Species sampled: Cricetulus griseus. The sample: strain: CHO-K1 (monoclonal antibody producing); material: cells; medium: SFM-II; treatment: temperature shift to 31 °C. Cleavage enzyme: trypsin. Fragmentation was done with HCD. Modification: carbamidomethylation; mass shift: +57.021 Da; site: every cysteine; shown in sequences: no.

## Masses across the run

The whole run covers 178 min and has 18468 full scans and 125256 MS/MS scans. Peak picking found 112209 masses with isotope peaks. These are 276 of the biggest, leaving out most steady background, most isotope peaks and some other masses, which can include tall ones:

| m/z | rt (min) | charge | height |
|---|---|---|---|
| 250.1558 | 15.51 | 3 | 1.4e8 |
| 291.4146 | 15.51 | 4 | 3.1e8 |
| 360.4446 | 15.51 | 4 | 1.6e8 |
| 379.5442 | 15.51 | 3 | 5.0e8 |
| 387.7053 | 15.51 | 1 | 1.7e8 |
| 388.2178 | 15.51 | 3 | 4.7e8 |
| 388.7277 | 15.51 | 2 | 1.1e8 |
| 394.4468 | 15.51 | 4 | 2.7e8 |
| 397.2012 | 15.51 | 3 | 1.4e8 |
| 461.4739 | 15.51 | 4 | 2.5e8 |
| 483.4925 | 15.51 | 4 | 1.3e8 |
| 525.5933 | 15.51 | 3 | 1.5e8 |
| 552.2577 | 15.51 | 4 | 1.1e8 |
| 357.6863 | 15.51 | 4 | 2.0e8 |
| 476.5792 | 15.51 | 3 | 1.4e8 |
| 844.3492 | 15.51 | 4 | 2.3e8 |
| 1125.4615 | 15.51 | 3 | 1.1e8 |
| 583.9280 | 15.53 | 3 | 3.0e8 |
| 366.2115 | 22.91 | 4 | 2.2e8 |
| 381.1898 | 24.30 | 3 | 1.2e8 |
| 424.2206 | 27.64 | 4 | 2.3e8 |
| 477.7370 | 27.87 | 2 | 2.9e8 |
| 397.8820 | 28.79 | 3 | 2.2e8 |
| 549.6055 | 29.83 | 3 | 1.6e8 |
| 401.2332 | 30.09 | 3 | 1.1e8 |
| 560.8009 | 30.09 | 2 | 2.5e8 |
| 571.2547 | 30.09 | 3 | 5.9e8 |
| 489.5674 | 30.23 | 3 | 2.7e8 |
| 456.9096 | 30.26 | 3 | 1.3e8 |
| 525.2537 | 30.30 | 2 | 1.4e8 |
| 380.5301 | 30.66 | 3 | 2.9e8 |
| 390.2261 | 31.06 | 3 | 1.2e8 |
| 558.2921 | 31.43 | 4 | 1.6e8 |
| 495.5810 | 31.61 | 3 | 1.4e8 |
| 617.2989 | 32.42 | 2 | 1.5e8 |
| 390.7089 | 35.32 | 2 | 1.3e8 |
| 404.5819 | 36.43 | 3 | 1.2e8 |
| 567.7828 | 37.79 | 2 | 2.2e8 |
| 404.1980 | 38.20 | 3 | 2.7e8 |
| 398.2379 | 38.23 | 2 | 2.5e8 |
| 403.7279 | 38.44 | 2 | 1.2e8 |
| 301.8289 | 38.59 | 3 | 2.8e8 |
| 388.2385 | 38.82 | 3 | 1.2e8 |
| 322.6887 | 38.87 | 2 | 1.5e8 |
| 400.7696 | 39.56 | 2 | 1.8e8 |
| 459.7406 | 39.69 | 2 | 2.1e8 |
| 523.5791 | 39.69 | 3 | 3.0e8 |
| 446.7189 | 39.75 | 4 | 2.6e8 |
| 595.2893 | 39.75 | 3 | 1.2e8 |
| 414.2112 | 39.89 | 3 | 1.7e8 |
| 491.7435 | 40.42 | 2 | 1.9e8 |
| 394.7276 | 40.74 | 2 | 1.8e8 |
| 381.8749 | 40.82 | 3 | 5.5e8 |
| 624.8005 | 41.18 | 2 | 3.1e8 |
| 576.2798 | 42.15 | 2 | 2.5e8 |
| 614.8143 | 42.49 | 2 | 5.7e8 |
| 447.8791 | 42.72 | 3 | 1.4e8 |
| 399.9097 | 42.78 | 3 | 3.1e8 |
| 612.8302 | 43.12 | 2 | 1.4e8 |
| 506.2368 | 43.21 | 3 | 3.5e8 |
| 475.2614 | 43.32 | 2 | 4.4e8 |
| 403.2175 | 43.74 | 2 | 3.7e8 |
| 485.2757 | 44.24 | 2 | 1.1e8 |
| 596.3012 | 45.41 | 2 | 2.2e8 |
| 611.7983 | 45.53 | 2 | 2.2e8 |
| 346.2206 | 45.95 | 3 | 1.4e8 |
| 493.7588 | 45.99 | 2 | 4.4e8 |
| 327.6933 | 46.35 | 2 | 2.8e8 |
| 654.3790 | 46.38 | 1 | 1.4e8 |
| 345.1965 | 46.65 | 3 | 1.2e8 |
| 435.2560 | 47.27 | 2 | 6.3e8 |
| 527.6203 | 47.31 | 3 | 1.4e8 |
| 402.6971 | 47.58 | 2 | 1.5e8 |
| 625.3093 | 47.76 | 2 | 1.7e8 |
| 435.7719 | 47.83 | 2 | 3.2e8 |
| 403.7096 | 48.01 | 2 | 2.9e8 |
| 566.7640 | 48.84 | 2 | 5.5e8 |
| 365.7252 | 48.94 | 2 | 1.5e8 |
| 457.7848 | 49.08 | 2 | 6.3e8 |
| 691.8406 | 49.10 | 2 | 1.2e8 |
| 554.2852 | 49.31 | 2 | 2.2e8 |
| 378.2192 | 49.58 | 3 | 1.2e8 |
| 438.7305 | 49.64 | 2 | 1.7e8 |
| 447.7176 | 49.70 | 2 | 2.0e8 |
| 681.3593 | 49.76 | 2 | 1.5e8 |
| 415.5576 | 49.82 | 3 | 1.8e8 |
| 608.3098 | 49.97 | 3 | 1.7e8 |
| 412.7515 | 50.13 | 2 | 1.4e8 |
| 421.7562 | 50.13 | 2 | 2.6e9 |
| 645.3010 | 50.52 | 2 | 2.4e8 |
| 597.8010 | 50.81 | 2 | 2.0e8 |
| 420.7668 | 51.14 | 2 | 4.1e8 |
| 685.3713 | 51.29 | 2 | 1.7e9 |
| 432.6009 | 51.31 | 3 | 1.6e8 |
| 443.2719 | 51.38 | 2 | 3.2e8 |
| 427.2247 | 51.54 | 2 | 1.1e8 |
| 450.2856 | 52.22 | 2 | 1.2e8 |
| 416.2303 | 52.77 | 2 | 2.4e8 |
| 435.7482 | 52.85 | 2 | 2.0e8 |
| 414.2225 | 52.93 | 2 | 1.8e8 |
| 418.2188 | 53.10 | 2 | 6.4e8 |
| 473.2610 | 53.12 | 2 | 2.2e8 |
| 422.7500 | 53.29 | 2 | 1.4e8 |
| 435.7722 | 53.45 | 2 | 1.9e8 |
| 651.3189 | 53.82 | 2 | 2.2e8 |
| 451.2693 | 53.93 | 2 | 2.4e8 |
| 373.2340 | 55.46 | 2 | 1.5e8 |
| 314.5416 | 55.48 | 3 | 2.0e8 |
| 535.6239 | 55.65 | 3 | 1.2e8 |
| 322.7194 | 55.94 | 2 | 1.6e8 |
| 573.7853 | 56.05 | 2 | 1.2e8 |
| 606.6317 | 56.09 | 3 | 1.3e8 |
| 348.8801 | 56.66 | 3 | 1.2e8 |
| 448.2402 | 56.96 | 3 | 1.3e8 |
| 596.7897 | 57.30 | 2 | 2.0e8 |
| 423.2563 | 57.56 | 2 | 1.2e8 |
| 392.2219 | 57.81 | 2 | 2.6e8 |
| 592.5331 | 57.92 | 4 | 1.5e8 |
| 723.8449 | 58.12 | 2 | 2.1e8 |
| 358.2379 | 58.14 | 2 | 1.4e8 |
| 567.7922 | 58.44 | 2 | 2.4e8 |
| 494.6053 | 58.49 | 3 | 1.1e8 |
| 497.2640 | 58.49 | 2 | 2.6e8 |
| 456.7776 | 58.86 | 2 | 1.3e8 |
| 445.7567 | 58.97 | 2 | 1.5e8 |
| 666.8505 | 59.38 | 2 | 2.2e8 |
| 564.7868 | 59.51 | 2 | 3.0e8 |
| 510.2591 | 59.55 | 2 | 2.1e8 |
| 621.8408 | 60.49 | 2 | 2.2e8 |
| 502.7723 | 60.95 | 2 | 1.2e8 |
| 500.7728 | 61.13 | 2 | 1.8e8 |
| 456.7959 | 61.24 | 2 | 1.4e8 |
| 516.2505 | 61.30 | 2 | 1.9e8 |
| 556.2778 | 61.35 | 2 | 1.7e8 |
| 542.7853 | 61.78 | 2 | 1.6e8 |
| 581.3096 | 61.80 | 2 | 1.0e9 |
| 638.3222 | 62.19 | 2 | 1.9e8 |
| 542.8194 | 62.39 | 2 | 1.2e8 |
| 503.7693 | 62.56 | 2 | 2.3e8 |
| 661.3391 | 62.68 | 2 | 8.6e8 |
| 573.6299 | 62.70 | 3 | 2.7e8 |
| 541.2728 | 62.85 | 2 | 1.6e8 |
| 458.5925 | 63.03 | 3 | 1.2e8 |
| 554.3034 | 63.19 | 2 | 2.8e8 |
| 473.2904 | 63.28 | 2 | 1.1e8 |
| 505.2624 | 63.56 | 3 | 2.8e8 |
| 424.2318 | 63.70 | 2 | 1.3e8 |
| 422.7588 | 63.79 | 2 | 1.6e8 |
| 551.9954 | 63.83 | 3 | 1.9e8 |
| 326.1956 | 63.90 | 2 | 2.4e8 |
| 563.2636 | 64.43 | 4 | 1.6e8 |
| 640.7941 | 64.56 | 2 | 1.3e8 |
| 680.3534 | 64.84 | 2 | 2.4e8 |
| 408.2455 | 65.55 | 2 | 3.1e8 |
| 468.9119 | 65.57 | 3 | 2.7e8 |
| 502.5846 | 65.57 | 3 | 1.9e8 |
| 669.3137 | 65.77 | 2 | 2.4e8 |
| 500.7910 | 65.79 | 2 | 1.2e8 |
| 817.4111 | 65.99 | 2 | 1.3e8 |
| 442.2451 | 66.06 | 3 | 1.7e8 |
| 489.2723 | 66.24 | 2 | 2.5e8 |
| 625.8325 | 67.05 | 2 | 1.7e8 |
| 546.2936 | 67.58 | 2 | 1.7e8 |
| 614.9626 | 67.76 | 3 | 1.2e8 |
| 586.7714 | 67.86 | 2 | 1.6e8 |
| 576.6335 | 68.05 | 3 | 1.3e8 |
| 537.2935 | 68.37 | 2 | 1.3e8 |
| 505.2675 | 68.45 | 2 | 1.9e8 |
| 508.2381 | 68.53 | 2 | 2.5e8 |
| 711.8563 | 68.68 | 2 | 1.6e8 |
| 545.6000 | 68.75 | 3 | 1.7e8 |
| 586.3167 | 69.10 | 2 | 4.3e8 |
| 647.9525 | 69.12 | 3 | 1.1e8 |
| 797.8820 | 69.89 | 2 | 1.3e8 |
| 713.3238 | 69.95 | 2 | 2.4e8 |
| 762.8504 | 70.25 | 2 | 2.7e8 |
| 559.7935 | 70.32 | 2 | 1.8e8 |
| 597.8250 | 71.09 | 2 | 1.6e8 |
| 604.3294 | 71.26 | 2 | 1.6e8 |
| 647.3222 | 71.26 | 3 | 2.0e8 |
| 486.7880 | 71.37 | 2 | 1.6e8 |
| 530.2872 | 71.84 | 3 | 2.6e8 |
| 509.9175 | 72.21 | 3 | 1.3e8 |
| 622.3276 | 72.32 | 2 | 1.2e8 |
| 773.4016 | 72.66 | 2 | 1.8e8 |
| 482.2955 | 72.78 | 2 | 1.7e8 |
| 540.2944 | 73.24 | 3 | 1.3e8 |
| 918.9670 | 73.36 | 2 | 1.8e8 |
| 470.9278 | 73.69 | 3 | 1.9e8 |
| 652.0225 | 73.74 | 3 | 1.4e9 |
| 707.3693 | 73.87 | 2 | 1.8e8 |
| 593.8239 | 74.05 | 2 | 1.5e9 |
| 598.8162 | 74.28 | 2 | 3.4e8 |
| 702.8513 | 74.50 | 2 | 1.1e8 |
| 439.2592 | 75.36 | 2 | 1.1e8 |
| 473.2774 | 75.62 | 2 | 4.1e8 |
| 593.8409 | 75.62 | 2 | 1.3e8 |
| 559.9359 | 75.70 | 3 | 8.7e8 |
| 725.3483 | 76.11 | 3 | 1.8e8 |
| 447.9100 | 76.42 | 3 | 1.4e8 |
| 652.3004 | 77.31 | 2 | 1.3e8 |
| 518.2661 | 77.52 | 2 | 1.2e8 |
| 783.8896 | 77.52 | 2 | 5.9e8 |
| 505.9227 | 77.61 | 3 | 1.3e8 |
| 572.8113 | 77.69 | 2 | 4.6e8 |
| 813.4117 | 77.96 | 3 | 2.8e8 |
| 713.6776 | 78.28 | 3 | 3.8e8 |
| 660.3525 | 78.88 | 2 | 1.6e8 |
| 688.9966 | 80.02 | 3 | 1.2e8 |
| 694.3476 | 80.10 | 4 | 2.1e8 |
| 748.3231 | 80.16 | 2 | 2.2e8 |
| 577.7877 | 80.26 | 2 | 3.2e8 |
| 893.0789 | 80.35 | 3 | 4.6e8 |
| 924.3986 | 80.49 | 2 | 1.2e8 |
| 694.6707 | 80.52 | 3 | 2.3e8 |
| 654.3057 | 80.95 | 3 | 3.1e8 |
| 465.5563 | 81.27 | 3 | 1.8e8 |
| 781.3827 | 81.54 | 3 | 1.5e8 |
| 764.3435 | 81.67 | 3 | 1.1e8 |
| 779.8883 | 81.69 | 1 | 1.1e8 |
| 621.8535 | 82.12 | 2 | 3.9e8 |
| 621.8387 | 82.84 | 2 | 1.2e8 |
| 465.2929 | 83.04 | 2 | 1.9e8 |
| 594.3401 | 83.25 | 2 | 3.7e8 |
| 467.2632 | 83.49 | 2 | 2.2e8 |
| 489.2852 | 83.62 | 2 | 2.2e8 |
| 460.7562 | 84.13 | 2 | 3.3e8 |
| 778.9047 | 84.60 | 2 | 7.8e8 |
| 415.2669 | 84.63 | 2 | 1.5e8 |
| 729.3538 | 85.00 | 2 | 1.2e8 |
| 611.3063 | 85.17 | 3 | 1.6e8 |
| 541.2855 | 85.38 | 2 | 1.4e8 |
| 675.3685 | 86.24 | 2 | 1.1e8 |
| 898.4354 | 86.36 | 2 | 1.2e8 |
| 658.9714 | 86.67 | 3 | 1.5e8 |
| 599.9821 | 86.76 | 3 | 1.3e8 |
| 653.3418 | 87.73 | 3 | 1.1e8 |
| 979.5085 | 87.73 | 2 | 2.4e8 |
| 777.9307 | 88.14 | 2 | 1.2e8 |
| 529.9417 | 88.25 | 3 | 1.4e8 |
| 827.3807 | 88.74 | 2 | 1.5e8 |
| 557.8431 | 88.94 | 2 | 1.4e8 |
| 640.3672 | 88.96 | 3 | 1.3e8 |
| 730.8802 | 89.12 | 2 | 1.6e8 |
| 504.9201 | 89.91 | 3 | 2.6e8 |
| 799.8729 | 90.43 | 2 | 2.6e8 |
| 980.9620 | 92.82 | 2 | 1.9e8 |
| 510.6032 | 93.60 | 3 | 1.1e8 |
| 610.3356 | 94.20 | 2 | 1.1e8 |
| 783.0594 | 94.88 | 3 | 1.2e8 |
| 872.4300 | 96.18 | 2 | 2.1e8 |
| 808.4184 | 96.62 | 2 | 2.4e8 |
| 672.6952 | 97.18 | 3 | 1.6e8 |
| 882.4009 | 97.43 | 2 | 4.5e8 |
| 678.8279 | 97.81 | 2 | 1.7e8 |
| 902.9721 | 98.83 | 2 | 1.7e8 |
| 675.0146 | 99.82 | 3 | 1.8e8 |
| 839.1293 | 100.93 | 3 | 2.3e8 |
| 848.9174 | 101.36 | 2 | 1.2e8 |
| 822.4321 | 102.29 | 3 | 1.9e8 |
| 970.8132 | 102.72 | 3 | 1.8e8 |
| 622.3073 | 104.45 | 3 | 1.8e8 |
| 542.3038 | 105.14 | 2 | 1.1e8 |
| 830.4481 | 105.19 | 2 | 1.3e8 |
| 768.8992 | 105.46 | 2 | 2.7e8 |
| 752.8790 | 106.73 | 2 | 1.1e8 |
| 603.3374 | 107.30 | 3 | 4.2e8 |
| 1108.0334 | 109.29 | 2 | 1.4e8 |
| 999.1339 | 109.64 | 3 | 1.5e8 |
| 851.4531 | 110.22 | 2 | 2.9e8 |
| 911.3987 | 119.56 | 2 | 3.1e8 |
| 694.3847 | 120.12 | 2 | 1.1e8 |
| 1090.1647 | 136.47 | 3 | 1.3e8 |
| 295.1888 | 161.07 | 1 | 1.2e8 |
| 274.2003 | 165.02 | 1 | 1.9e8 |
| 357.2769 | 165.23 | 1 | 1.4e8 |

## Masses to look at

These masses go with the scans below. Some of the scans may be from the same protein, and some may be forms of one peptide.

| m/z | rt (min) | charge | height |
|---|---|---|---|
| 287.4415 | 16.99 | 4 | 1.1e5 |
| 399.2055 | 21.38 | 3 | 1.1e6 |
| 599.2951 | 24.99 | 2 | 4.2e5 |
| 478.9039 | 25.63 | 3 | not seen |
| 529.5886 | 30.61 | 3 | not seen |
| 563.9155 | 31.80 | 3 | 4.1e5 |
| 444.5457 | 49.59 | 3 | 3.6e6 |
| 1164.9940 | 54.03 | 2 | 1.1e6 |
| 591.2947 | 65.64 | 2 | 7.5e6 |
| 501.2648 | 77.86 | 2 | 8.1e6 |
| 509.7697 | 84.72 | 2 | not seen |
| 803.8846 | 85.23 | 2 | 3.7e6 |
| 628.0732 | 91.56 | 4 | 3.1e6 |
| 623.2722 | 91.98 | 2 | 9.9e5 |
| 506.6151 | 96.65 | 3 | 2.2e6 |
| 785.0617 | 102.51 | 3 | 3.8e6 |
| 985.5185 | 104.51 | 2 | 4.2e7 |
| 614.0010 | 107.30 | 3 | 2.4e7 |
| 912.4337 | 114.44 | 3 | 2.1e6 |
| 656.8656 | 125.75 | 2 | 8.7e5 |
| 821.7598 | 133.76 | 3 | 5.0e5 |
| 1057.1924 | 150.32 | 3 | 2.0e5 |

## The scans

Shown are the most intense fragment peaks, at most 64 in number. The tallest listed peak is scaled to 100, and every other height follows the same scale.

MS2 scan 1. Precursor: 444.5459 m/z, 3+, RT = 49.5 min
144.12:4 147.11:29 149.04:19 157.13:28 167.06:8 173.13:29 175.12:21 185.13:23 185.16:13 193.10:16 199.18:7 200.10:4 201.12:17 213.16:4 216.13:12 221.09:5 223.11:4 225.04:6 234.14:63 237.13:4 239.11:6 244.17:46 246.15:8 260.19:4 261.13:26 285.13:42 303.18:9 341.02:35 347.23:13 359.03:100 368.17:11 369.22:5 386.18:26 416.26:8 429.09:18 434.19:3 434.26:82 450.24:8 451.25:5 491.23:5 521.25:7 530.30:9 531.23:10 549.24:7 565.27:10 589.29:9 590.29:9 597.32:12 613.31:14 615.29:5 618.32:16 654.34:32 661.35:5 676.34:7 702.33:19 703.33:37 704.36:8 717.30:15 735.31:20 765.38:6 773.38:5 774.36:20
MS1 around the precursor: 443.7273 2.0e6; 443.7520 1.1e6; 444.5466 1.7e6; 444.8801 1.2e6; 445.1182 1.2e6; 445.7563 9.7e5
Best hit: FHTYEGYSLSK, 99%
Fragment ions: y_1 = 147.11; y_2-H2O = 216.13; y_2 = 234.14; b_2 = 285.13; y_3 = 347.23; b_3-H2O = 368.17; b_3 = 386.18; y_4 = 434.26; a_4 = 521.25; b_4-H2O = 531.23; b_4 = 549.24; y_5 = 597.32; y_6 = 654.34; b_6-H2O = 717.30; b_6 = 735.31; y_7-H2O = 765.38

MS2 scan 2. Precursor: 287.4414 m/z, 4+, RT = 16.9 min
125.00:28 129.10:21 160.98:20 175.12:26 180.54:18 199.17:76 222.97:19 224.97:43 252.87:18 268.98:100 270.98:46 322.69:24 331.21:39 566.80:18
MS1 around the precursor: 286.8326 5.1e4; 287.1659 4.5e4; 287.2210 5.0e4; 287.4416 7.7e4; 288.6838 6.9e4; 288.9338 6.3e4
Best hit: KKVHPAVVIR, 90%
Fragment ions: b_2^2 = 129.10; y_1 = 175.12; b_6-NH3^2 = 322.69; b_6^2 = 331.21

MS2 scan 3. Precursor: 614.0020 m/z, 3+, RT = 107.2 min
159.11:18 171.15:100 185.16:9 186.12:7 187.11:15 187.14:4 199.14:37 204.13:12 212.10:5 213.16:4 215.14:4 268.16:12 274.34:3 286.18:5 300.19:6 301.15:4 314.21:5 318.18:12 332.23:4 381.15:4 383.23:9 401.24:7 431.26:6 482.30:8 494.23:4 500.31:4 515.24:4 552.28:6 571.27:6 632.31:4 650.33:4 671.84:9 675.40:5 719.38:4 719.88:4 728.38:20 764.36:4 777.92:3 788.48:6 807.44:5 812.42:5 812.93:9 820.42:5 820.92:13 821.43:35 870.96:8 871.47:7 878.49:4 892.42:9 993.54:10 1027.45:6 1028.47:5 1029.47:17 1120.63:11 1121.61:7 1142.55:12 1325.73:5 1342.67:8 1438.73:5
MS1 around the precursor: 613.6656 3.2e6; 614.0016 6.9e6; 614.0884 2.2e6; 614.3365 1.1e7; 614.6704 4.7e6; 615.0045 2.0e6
Best hit: VVSVLPIKHQDWM[Oxidation]SGK, 55%
Fragment ions: a_2 = 171.15; int(VL-CO) = 185.16; y_2-H2O = 186.12; y_2-NH3 = 187.11; b_2 = 199.14; y_2 = 204.13; int(VL) = 213.16; b_3-H2O = 268.16; b_3 = 286.18; int(SVL) = 300.19; int(HQD) = 381.15; y_11^2 = 671.84; y_12-H2O^2 = 719.38; y_12-H2O^2 isotope = 719.88; y_12^2 = 728.38; y_13^2 = 777.92; y_14-H2O^2 = 812.42; y_14-NH3^2 = 812.93; y_14^2 = 821.43; y_15^2 = 870.96; y_11 = 1342.67; y_12-NH3 = 1438.73

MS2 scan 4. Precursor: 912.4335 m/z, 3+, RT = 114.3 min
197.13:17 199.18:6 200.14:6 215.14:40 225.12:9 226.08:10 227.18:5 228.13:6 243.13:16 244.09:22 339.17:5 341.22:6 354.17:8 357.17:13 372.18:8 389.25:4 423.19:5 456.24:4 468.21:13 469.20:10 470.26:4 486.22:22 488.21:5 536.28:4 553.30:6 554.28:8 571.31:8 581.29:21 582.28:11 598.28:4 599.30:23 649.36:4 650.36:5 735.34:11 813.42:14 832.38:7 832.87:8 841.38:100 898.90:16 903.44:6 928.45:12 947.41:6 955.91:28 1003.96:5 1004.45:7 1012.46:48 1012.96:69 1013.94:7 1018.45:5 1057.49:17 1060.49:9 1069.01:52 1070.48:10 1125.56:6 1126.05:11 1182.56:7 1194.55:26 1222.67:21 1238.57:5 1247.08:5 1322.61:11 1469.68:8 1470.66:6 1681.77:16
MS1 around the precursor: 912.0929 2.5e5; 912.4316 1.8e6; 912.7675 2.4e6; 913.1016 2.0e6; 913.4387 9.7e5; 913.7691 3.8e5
Best hit: EIENIILNDPDFQHEDYNFLTR, 99%
Fragment ions: int(II-CO) = 199.18; int(NI-CO) = 200.14; a_2 = 215.14; b_2-H2O = 225.12; int(EN-H2O) = 226.08; int(II) = 227.18; int(NI) = 228.13; b_2 = 243.13; int(EN) = 244.09; int(IEN-H2O) = 339.17; int(NII) = 341.22; b_3-H2O = 354.17; int(IEN) = 357.17; b_3 = 372.18; y_3 = 389.25; int(ILND) = 456.24; b_4-H2O = 468.21; b_4-NH3 = 469.20; int(IENI) = 470.26; b_4 = 486.22; int(PDFQ) = 488.21; a_5 = 571.31; b_5-H2O = 581.29; b_5-NH3 = 582.28; b_5 = 599.30; y_5 = 650.36; y_11^2 = 735.34; y_6 = 813.42; y_13-H2O^2 = 832.38; y_13-NH3^2 = 832.87; y_13^2 = 841.38; y_14^2 = 898.90; y_7 = 928.45; y_15-NH3^2 = 947.41; y_15^2 = 955.91; y_16-NH3^2 = 1003.96; y_16^2 = 1012.46; y_16^2 isotope = 1012.96; y_8 = 1057.49; y_17-NH3^2 = 1060.49; y_17^2 = 1069.01; y_18^2 = 1125.56; y_19^2 = 1182.56; y_9 = 1194.55; y_20-NH3^2 = 1238.57; y_20^2 = 1247.08; y_10 = 1322.61; y_11 = 1469.68; y_13 = 1681.77

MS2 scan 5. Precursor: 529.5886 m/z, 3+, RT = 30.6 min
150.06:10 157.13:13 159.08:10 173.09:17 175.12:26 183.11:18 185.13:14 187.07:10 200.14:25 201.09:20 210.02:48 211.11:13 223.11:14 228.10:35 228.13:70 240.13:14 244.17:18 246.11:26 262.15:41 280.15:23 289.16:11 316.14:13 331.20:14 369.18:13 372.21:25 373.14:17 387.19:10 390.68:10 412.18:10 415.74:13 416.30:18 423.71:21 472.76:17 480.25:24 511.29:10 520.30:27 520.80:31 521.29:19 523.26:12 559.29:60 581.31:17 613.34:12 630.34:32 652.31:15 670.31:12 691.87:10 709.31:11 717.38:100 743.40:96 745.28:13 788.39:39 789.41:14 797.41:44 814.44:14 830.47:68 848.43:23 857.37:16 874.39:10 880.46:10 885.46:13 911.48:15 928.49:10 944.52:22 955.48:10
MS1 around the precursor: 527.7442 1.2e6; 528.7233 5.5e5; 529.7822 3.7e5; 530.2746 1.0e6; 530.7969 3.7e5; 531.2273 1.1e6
Best hit: EKEPGEQASAPMSPK selected as M+1, 99%
Fragment ions: y_4-NH3^2 = 223.11; b_2-H2O = 240.13; y_2 = 244.17; y_5^2 = 280.15; y_3 = 331.20; b_3-H2O = 369.18; b_3 = 387.19; b_7-H2O^2 = 390.68; y_10^2 = 523.26; y_5 = 559.29; y_6 = 630.34; b_6 = 670.31; y_8 = 788.39

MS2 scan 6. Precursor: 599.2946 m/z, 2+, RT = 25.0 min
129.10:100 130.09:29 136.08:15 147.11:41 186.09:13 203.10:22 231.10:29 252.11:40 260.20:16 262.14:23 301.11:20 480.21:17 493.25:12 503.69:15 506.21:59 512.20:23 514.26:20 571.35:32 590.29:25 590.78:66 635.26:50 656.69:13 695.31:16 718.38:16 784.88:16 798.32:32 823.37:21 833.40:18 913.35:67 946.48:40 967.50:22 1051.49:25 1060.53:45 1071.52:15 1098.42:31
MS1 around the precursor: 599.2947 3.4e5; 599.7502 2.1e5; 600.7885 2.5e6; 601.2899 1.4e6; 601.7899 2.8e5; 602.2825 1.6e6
Best hit: HNLDNTQLDK, 99%
Fragment ions: y_1-H2O = 129.10; y_1-NH3 = 130.09; y_1 = 147.11; b_2 = 252.11; y_2 = 262.14; b_4 = 480.21; prec-H2O^2 = 590.29; prec-NH3^2 = 590.78; b_6 = 695.31; y_6 = 718.38; b_7 = 823.37; y_7 = 833.40; y_8 = 946.48; b_9 = 1051.49; y_9 = 1060.53

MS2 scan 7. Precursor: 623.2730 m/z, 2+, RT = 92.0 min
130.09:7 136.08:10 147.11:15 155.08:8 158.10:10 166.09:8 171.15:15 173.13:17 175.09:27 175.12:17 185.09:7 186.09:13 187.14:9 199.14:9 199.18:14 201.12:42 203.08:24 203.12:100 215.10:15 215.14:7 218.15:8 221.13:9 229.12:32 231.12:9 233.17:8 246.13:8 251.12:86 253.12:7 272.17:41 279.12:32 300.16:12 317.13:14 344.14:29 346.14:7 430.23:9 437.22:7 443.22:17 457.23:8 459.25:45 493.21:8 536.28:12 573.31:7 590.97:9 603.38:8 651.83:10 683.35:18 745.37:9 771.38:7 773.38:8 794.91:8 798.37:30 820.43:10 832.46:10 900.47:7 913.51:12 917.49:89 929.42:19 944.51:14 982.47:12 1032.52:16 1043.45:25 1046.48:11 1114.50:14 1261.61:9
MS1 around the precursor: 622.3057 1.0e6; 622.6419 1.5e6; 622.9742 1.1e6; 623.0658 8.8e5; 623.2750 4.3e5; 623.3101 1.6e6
Best hit: MANMDFVFDR, 99%
Fragment ions: a_2 = 175.09; y_1 = 175.12; b_2 = 203.08; b_3 = 317.13; y_3 = 437.22; y_4 = 536.28; y_5 = 683.35; y_6 = 798.37; y_7 = 929.42; y_8 = 1043.45; y_9 = 1114.50

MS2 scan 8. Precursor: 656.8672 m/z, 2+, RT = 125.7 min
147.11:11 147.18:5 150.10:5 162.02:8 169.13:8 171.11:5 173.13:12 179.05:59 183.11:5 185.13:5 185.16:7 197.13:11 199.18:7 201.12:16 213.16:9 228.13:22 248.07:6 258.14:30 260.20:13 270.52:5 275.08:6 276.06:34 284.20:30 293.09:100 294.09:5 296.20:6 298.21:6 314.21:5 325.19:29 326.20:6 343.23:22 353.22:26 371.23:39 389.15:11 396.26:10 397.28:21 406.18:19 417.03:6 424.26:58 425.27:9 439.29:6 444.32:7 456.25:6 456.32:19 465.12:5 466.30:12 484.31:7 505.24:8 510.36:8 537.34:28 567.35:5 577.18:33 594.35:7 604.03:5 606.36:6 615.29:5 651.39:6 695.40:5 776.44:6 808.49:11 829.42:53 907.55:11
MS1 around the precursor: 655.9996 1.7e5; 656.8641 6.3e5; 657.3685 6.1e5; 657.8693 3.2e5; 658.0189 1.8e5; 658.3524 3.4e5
Best hit: ISLGLPVGAVINC, 99%
Fragment ions: int(PV-CO) = 169.13; int(LG) = 171.11; a_2 = 173.13; y_1 = 179.05; b_2-H2O = 183.11; int(VI-CO) = 185.16; int(PV) = 197.13; b_2 = 201.12; int(VI) = 213.16; int(IN) = 228.13; int(SLG) = 258.14; y_2-H2O = 275.08; y_2-NH3 = 276.06; int(LGL) = 284.20; y_2 = 293.09; b_3-H2O = 296.20; int(PVGA) = 325.19; a_4 = 343.23; b_4-H2O = 353.22; b_4 = 371.23; y_3-NH3 = 389.15; y_3 = 406.18; int(PVGAV) = 424.26; a_5 = 456.32; b_5-H2O = 466.30; b_5 = 484.31; y_4 = 505.24; int(PVGAVI) = 537.34; b_9 = 808.49; y_8 = 829.42; b_10 = 907.55

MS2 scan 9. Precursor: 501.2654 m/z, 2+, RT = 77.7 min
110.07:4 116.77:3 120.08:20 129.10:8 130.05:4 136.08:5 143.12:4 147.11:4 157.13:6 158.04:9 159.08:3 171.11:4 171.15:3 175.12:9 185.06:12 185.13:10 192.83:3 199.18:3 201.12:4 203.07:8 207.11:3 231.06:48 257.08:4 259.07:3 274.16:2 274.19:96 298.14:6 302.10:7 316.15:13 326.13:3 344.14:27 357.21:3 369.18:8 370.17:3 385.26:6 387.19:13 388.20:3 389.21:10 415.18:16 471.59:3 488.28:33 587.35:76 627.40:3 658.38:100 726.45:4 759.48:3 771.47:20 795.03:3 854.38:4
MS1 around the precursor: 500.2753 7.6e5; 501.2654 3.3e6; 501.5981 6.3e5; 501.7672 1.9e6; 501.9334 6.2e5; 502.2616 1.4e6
Best hit: unknown

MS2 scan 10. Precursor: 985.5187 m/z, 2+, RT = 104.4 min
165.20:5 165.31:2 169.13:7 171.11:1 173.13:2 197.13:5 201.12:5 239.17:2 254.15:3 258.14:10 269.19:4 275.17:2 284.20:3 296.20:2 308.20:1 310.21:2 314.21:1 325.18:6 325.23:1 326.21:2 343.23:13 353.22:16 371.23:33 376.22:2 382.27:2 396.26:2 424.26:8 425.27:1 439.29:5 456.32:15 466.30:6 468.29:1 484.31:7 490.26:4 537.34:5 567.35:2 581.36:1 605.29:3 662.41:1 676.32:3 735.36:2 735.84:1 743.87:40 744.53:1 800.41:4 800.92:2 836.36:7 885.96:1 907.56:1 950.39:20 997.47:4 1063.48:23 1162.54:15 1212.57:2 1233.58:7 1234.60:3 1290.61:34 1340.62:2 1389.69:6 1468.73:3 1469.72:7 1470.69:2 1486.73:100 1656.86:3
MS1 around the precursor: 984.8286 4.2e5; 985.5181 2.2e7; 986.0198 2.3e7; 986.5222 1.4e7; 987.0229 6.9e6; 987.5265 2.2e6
Against scan 8, this peptide measures about 657.30 Da heavier. Recurring here: that scan's b_2, b_4, b_5 and b_10. Moved by the same mass: scan 8's y_1 to 836.36 (y_8 here), y_2 to 950.39 (y_9 here), y_3 to 1063.48 (y_10 here), y_4 to 1162.54 (y_11 here), y_8 to 1486.73 (y_15 here).
Best hit: ISLGLPVGAVINCADNTGAK, 99%
Fragment ions: int(PV-CO) = 169.13; int(LG) = 171.11; a_2 = 173.13; int(PV) = 197.13; b_2 = 201.12; int(PVG) = 254.15; y_3-NH3 = 258.14; y_3 = 275.17; int(LGL) = 284.20; b_3-H2O = 296.20; int(LPV) = 310.21; b_3 = 314.21; int(PVGA) = 325.18; a_4 = 343.23; b_4-H2O = 353.22; b_4 = 371.23; y_4 = 376.22; int(PVGAV) = 424.26; a_5 = 456.32; b_5-H2O = 466.30; b_5 = 484.31; y_5 = 490.26; int(PVGAVI) = 537.34; b_6 = 581.36; y_6 = 605.29; b_7-H2O = 662.41; y_7 = 676.32; y_15-NH3^2 = 735.36; y_15^2 = 743.87; y_16^2 = 800.41; y_8 = 836.36; b_10 = 907.56; y_9 = 950.39; y_10 = 1063.48; y_11 = 1162.54; y_12 = 1233.58; y_13 = 1290.61; y_14 = 1389.69; y_15-H2O = 1468.73; y_15-NH3 = 1469.72; y_15 = 1486.73; y_17 = 1656.86

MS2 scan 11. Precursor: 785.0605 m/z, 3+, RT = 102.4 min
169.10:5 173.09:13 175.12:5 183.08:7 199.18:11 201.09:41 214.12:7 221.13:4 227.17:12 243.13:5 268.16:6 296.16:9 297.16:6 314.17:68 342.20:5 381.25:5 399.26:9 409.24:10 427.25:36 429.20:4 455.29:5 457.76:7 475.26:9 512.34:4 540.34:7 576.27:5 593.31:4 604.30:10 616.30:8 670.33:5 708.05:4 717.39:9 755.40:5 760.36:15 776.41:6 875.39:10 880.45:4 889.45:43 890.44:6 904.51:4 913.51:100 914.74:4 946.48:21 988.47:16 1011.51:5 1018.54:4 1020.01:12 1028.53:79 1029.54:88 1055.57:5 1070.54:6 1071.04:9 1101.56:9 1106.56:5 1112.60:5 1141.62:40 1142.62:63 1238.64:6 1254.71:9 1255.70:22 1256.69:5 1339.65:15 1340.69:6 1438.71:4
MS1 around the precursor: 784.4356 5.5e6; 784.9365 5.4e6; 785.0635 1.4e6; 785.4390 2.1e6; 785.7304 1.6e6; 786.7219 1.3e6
Best hit: AAATFNPELVTHILDGSPENTR, 99%
Fragment ions: y_1 = 175.12; b_3 = 214.12; b_4-H2O = 297.16; int(ELV) = 342.20; y_8-H2O^2 = 429.20; b_6 = 576.27; y_5 = 616.30; y_12^2 = 670.33; y_7 = 760.36; y_14^2 = 776.41; y_8 = 875.39; y_16-H2O^2 = 880.45; y_16^2 = 889.45; y_17^2 = 946.48; y_9 = 988.47; y_18-NH3^2 = 1011.51; y_18^2 = 1020.01; y_19^2 = 1070.54; y_19^2 isotope = 1071.04; y_10 = 1101.56; y_11 = 1238.64; y_12 = 1339.65; y_13 = 1438.71

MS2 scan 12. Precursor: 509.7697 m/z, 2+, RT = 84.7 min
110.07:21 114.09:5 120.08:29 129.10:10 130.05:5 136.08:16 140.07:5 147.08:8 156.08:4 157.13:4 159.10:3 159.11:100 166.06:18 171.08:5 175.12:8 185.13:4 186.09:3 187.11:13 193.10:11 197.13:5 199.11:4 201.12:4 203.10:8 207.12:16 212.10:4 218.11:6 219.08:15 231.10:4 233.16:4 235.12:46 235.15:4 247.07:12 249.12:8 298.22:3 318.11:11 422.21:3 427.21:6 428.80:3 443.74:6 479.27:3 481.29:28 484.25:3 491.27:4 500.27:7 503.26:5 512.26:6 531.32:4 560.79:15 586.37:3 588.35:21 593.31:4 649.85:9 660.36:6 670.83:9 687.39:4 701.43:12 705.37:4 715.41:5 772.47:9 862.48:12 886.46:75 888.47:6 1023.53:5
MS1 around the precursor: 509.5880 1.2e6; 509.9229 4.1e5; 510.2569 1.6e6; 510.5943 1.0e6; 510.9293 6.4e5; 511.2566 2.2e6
Best hit: DMALGSVLGR, 90%
Fragment ions: y_1 = 175.12; a_2 = 219.08; b_2 = 247.07; b_3 = 318.11; y_9-NH3^2 = 443.74; y_5 = 531.32; y_6 = 588.35; y_7 = 701.43; y_8 = 772.47

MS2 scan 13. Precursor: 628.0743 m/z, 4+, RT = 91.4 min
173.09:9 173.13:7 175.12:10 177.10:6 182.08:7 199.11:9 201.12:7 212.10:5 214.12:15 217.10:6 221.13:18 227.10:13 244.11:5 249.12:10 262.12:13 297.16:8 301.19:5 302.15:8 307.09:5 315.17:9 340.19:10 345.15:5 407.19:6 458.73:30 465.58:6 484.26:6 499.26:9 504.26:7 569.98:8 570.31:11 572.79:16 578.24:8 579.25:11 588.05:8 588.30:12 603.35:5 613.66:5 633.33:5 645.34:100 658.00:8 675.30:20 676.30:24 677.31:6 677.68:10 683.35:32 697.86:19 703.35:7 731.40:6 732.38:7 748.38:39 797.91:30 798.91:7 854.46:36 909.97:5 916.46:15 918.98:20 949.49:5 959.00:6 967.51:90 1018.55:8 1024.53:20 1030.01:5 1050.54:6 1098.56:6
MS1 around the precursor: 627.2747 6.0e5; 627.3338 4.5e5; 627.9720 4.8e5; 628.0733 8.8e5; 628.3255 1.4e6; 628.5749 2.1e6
Compared with scan 11, the neutral mass is about 156.11 Da heavier. The peaks in common include that scan's b_3 and y_1. Shifted by that mass, divided by the ion's charge: scan 11's y_7 to 916.46 (y_8 here), y_12^2 to 748.38 (y_13^2 here), y_14^2 to 854.46 (y_15^2 here), y_16^2 to 967.51 (y_17^2 here), y_17^2 to 1024.53 (y_18^2 here).
Best hit: AAATFNPELVTHILDGSPENTRR, 99%
Fragment ions: int(AT) = 173.09; int(VT-CO) = 173.13; y_1 = 175.12; int(PE-CO) = 199.11; int(VT) = 201.12; int(NP) = 212.10; b_3 = 214.12; int(TF-CO) = 221.13; int(PE) = 227.10; int(TF) = 249.12; int(FN) = 262.12; b_4-H2O = 297.16; b_4 = 315.17; int(PEL) = 340.19; y_8^2 = 458.73; y_12^3 = 465.58; y_13^3 = 499.26; y_15^3 = 569.98; y_15^3 isotope = 570.31; y_10^2 = 572.79; y_17^3 = 645.34; b_13^2 = 683.35; y_12^2 = 697.86; y_19^3 = 732.38; y_13^2 = 748.38; y_14^2 = 797.91; y_15^2 = 854.46; y_16-H2O^2 = 909.97; y_8 = 916.46; y_16^2 = 918.98; y_17-NH3^2 = 959.00; y_17^2 = 967.51; y_18^2 = 1024.53; b_11-NH3 = 1098.56

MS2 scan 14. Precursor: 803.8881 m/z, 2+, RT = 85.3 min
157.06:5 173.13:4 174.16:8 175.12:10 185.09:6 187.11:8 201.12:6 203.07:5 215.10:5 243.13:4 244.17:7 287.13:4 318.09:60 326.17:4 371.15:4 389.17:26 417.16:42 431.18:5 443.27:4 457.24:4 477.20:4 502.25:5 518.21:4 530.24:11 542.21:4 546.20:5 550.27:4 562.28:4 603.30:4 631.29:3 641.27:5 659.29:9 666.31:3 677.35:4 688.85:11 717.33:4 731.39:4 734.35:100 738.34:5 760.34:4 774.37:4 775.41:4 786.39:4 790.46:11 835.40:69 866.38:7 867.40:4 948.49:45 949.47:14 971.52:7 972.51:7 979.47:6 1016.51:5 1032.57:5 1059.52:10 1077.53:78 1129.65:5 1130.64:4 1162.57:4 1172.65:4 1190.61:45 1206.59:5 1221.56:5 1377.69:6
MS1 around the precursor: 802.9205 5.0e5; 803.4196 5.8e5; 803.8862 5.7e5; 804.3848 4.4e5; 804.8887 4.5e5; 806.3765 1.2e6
Best hit: unassigned

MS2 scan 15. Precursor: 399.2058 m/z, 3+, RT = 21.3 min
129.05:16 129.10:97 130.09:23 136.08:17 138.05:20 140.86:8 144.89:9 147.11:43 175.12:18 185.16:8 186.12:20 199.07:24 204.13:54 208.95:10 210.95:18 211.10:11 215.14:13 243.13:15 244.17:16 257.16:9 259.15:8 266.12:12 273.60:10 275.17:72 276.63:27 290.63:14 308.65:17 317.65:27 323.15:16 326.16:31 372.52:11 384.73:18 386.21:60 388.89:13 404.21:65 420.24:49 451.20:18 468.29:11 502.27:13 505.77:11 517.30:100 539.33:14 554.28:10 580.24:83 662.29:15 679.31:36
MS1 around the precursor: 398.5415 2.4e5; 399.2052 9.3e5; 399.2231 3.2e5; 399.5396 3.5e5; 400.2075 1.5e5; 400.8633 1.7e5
Best hit: ANHQEVLEAGK, 99%
Fragment ions: y_1-H2O = 129.10; y_1-NH3 = 130.09; y_1 = 147.11; y_2-H2O = 186.12; y_2 = 204.13; int(LE-CO) = 215.14; int(LE) = 243.13; y_3-H2O = 257.16; y_5^2 = 259.15; int(HQ) = 266.12; y_3 = 275.17; b_5^2 = 290.63; b_3 = 323.15; y_4-H2O = 386.21; y_4 = 404.21; b_4 = 451.20; y_9^2 = 505.77; y_5 = 517.30; y_10-NH3^2 = 554.28; b_5 = 580.24; b_6-NH3 = 662.29; b_6 = 679.31

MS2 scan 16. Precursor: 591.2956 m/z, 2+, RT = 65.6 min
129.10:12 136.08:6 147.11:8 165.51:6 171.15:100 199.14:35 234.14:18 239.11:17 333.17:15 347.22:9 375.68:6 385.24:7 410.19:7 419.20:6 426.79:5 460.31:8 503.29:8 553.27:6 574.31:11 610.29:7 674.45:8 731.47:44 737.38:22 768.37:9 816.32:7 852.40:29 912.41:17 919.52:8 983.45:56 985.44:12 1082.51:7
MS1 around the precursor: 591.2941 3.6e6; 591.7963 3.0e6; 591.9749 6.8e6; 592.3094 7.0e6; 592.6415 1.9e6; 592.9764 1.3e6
Best hit: VVMDYANLEK, 99%
Fragment ions: y_1-H2O = 129.10; Y immonium = 136.08; y_1 = 147.11; a_2 = 171.15; b_2 = 199.14; y_4 = 503.29; y_5 = 574.31; y_6 = 737.38; y_7 = 852.40; y_8 = 983.45; y_9 = 1082.51

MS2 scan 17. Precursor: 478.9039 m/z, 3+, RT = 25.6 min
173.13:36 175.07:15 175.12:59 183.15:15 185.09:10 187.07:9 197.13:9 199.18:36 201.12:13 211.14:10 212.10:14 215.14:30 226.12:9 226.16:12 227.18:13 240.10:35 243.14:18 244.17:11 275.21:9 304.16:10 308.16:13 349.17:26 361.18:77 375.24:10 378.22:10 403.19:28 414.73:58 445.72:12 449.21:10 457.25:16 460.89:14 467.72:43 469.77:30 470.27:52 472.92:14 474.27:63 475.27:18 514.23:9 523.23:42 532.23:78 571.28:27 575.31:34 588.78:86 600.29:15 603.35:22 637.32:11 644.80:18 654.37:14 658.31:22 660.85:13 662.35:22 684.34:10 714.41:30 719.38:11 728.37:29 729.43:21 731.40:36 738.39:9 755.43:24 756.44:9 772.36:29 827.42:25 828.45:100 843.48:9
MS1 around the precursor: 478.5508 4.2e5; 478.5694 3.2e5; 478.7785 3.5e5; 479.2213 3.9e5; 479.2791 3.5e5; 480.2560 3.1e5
Best hit: LREGDSNSTLGER selected as M+1, 99%
Fragment ions: y_1 = 175.12; y_2 = 304.16; y_3 = 361.18; y_4-NH3 = 457.25; y_4 = 474.27; b_5 = 571.28; y_5 = 575.31; b_6 = 658.31; y_6 = 662.35; b_7 = 772.36

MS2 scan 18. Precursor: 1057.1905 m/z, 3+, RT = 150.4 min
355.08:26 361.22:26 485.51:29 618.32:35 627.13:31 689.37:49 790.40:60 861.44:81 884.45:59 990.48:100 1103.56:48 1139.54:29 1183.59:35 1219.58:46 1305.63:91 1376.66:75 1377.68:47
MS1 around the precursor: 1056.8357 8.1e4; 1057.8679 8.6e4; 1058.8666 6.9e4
Best hit: ESPLVTAWPEELISQLASDIEATAEQSVR, 90%
Fragment ions: y_3 = 361.22; y_5 = 618.32; y_6 = 689.37; y_7 = 790.40; y_8 = 861.44; b_8 = 884.45; y_9 = 990.48; y_10 = 1103.56; y_12 = 1305.63; y_13 = 1376.66

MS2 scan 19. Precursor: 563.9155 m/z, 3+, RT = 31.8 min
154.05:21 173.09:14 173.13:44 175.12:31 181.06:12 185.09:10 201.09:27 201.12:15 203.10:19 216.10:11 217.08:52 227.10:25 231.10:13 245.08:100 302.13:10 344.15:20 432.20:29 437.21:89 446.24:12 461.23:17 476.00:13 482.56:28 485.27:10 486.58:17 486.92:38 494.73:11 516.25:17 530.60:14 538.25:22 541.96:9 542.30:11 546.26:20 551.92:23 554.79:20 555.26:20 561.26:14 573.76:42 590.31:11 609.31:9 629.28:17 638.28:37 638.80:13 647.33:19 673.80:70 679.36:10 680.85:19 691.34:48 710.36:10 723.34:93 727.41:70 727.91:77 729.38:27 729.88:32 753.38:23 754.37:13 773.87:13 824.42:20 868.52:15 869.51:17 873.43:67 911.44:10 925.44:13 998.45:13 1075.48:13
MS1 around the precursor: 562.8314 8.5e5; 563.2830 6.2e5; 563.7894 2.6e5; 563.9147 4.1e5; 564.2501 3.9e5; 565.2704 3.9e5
Best hit: DEVAEASDPESKPCR, 99%
Fragment ions: int(AE-CO) = 173.09; y_1 = 175.12; int(AE) = 201.09; a_2 = 217.08; int(PE) = 227.10; b_2 = 245.08; b_3 = 344.15; y_3 = 432.20; y_7^2 = 437.21; y_13^3 = 482.56; y_8^2 = 494.73; y_9^2 = 538.25; y_10^2 = 573.76; y_11-H2O^2 = 629.28; y_11^2 = 638.28; y_5 = 647.33; y_12^2 = 673.80; y_13^2 = 723.34; y_7 = 873.43; y_9 = 1075.48

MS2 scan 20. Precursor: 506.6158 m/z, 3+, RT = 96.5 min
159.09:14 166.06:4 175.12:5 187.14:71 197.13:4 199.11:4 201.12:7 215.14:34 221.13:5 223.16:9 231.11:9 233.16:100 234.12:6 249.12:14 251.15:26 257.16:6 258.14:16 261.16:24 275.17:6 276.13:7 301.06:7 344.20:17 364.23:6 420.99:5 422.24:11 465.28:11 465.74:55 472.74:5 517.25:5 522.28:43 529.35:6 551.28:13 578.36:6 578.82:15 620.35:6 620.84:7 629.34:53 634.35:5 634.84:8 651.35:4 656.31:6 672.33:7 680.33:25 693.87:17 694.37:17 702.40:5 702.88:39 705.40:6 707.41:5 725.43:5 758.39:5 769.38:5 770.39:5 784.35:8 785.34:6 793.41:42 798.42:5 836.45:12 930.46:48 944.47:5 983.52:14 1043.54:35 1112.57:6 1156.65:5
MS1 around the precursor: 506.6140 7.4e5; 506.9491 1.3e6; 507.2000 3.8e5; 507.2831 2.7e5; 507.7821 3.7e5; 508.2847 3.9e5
Best hit: LFTILHLEEFQK, 99%
Fragment ions: int(TI-CO) = 187.14; int(TI-H2O) = 197.13; int(TI) = 215.14; int(FT-CO) = 221.13; int(LH-CO) = 223.16; int(FT-H2O) = 231.11; a_2 = 233.16; int(FT) = 249.12; int(LH) = 251.15; y_2-H2O = 257.16; y_2-NH3 = 258.14; b_2 = 261.16; y_2 = 275.17; int(FQ) = 276.13; b_3-H2O = 344.20; int(ILH) = 364.23; y_3 = 422.24; int(TILH) = 465.28; y_7^2 = 465.74; y_8^2 = 522.28; y_4 = 551.28; y_9^2 = 578.82; y_10-NH3^2 = 620.84; y_10^2 = 629.34; y_5 = 680.33; y_11-H2O^2 = 693.87; y_11-NH3^2 = 694.37; y_11^2 = 702.88; b_6 = 725.43; y_6 = 793.41; y_7 = 930.46; y_8 = 1043.54; y_9 = 1156.65

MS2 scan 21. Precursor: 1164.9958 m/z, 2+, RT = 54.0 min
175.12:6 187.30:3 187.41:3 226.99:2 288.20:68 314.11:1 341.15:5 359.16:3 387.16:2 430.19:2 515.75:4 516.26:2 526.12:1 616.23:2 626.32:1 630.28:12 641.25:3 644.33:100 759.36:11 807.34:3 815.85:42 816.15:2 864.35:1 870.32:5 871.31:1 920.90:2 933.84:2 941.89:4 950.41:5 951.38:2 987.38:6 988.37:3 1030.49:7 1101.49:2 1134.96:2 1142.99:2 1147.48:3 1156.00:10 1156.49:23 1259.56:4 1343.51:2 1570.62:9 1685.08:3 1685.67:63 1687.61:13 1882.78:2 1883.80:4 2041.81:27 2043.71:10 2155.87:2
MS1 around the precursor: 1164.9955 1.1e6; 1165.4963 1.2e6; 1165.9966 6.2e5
Best hit: [Acetyl]-SATGAPGDAQGDNDRDDPSGDLR, 90%
Fragment ions: y_1 = 175.12; y_2 = 288.20; b_4-H2O = 341.15; b_4 = 359.16; int(DRD) = 387.16; b_5 = 430.19; y_6-H2O = 626.32; y_11^2 = 630.28; y_6 = 644.33; y_7 = 759.36; y_15-NH3^2 = 807.34; y_15^2 = 815.85; y_18-NH3^2 = 941.89; y_18^2 = 950.41; y_9 = 1030.49; prec-H2O^2 = 1156.00; prec-NH3^2 = 1156.49; y_11 = 1259.56; b_16 = 1570.62; b_17 = 1685.67; y_18-NH3 = 1882.78; b_21 = 2041.81

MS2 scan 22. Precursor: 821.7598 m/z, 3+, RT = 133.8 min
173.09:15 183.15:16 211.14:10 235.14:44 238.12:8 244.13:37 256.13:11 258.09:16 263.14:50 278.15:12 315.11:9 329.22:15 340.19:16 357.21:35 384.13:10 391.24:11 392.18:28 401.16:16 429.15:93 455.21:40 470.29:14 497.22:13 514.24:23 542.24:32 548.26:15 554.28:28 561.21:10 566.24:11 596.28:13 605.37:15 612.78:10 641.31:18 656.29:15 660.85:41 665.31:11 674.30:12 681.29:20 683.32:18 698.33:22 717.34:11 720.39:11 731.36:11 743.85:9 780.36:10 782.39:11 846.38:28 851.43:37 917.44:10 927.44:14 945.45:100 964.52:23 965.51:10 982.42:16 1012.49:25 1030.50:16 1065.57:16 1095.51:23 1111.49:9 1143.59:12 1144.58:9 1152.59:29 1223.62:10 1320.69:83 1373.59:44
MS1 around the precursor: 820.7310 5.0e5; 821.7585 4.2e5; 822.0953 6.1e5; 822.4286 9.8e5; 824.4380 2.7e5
Best hit: TAAIITADGSEIPASTLMDTLLMK, 99%
Fragment ions: b_2 = 173.09; int(PAS-H2O) = 238.12; b_3 = 244.13; int(PAS) = 256.13; y_2 = 278.15; a_4 = 329.22; int(EIP) = 340.19; b_4 = 357.21; y_3 = 391.24; b_5 = 470.29; y_5 = 605.37; y_12^2 = 660.85; y_6 = 720.39; y_7 = 851.43; y_8 = 964.52; b_11-H2O = 1012.49; b_11 = 1030.50; y_9 = 1065.57; b_12 = 1143.59; y_10 = 1152.59; y_11 = 1223.62; y_12 = 1320.69

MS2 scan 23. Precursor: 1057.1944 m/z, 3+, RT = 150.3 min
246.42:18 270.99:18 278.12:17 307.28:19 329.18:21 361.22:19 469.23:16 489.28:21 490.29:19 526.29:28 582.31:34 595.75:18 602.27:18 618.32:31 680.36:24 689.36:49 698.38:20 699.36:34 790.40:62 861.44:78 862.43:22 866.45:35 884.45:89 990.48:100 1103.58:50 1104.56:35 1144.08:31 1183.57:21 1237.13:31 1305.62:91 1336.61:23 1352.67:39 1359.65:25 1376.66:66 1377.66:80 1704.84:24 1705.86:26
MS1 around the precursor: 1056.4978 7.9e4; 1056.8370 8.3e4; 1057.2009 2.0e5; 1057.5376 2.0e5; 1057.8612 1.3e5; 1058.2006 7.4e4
The same precursor as scan 18 and at about the same time. Recurring here: that scan's y_5, y_6, y_7, y_8, y_9, y_10, y_12 and y_13.
Best hit: ESPLVTAWPEELISQLASDIEATAEQSVR, 99%
Fragment ions: int(ISQ) = 329.18; y_3 = 361.22; int(PEEL) = 469.23; y_4 = 489.28; b_5 = 526.29; y_5 = 618.32; b_7-H2O = 680.36; y_6 = 689.36; b_7 = 698.38; y_7 = 790.40; y_8 = 861.44; b_8-H2O = 866.45; b_8 = 884.45; y_9 = 990.48; y_10 = 1103.58; y_12 = 1305.62; b_12 = 1352.67; y_13-NH3 = 1359.65; y_13 = 1376.66; y_13 isotope = 1377.66; y_16 = 1704.84

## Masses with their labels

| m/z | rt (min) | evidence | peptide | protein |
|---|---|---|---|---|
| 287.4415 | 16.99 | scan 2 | KKVHPAVVIR | Large ribosomal subunit protein uL14 (A0A061I021) |
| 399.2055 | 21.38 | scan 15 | ANHQEVLEAGK | Pnp |
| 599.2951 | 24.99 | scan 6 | HNLDNTQLDK | Protein SCAF11-like protein (A0A061IFK5) |
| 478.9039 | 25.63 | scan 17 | LREGDSNSTLGER selected as M+1 | Htt |
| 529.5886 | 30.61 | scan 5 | EKEPGEQASAPMSPK selected as M+1 | Htt |
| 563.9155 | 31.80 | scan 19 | DEVAEASDPESKPCR | Htt |
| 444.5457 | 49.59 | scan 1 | FHTYEGYSLSK | Pnp |
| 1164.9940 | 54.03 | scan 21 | [Acetyl]-SATGAPGDAQGDNDRDDPSGDLR | Acyl-coenzyme A thioesterase 8 (A0A8C2QIH6) |
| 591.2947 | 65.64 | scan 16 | VVMDYANLEK | Pnp |
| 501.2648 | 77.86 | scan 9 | unlabelled | - |
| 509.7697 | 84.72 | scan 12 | DMALGSVLGR | Acox1 |
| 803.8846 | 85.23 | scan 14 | unlabelled | - |
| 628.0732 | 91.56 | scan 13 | AAATFNPELVTHILDGSPENTRR | Acox1 |
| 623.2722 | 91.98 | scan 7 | MANMDFVFDR | Cmtr1 |
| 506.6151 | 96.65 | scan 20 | LFTILHLEEFQK | Calcium uniporter protein (A0A8C2M3L4) |
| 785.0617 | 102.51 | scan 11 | AAATFNPELVTHILDGSPENTR | Acox1 |
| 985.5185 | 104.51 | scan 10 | ISLGLPVGAVINCADNTGAK | Large ribosomal subunit protein uL14 (A0A061I021) |
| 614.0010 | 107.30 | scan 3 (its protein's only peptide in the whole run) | VVSVLPIKHQDWM[Oxidation]SGK (uncertain) | Ig-like domain-containing protein (A0A8C2MFY8), if the peptide is right (rests on one peptide) |
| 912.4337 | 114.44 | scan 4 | EIENIILNDPDFQHEDYNFLTR | Acox1 |
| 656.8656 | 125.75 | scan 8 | ISLGLPVGAVINC | Large ribosomal subunit protein uL14 (A0A061I021) |
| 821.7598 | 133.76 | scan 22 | TAAIITADGSEIPASTLMDTLLMK | Calcium uniporter protein (A0A8C2M3L4) |
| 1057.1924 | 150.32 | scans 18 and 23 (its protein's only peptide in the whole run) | ESPLVTAWPEELISQLASDIEATAEQSVR | H6pd (rests on one peptide) |

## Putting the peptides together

- Scans 1, 15 and 16: 3 peptides of Purine nucleoside phosphorylase (Pnp, A0A061ILE8). These scans cover residues 142-152 and 302-322 of its 344 residues.
- Scans 2, 8 and 10: 3 peptides of Large ribosomal subunit protein uL14 (H671_7g18546, A0A061I021). These scans cover residues 174-193 and 232-241 of its 298 residues.
- Scans 4, 11, 12 and 13: 4 peptides of Acyl-coenzyme A oxidase (Acox1, A0A8C2MAW5). These scans cover residues 10-32, 35-56 and 614-623 of its 661 residues.
- Scans 5, 17 and 19: 3 peptides of Huntingtin (Htt, A0A9J7J5N8). These scans cover residues 645-659, 1181-1195 and 1708-1720 of its 3135 residues.
- Scans 20 and 22: 2 peptides of Calcium uniporter protein (A0A8C2M3L4). These scans cover residues 111-134 and 173-184 of its 337 residues.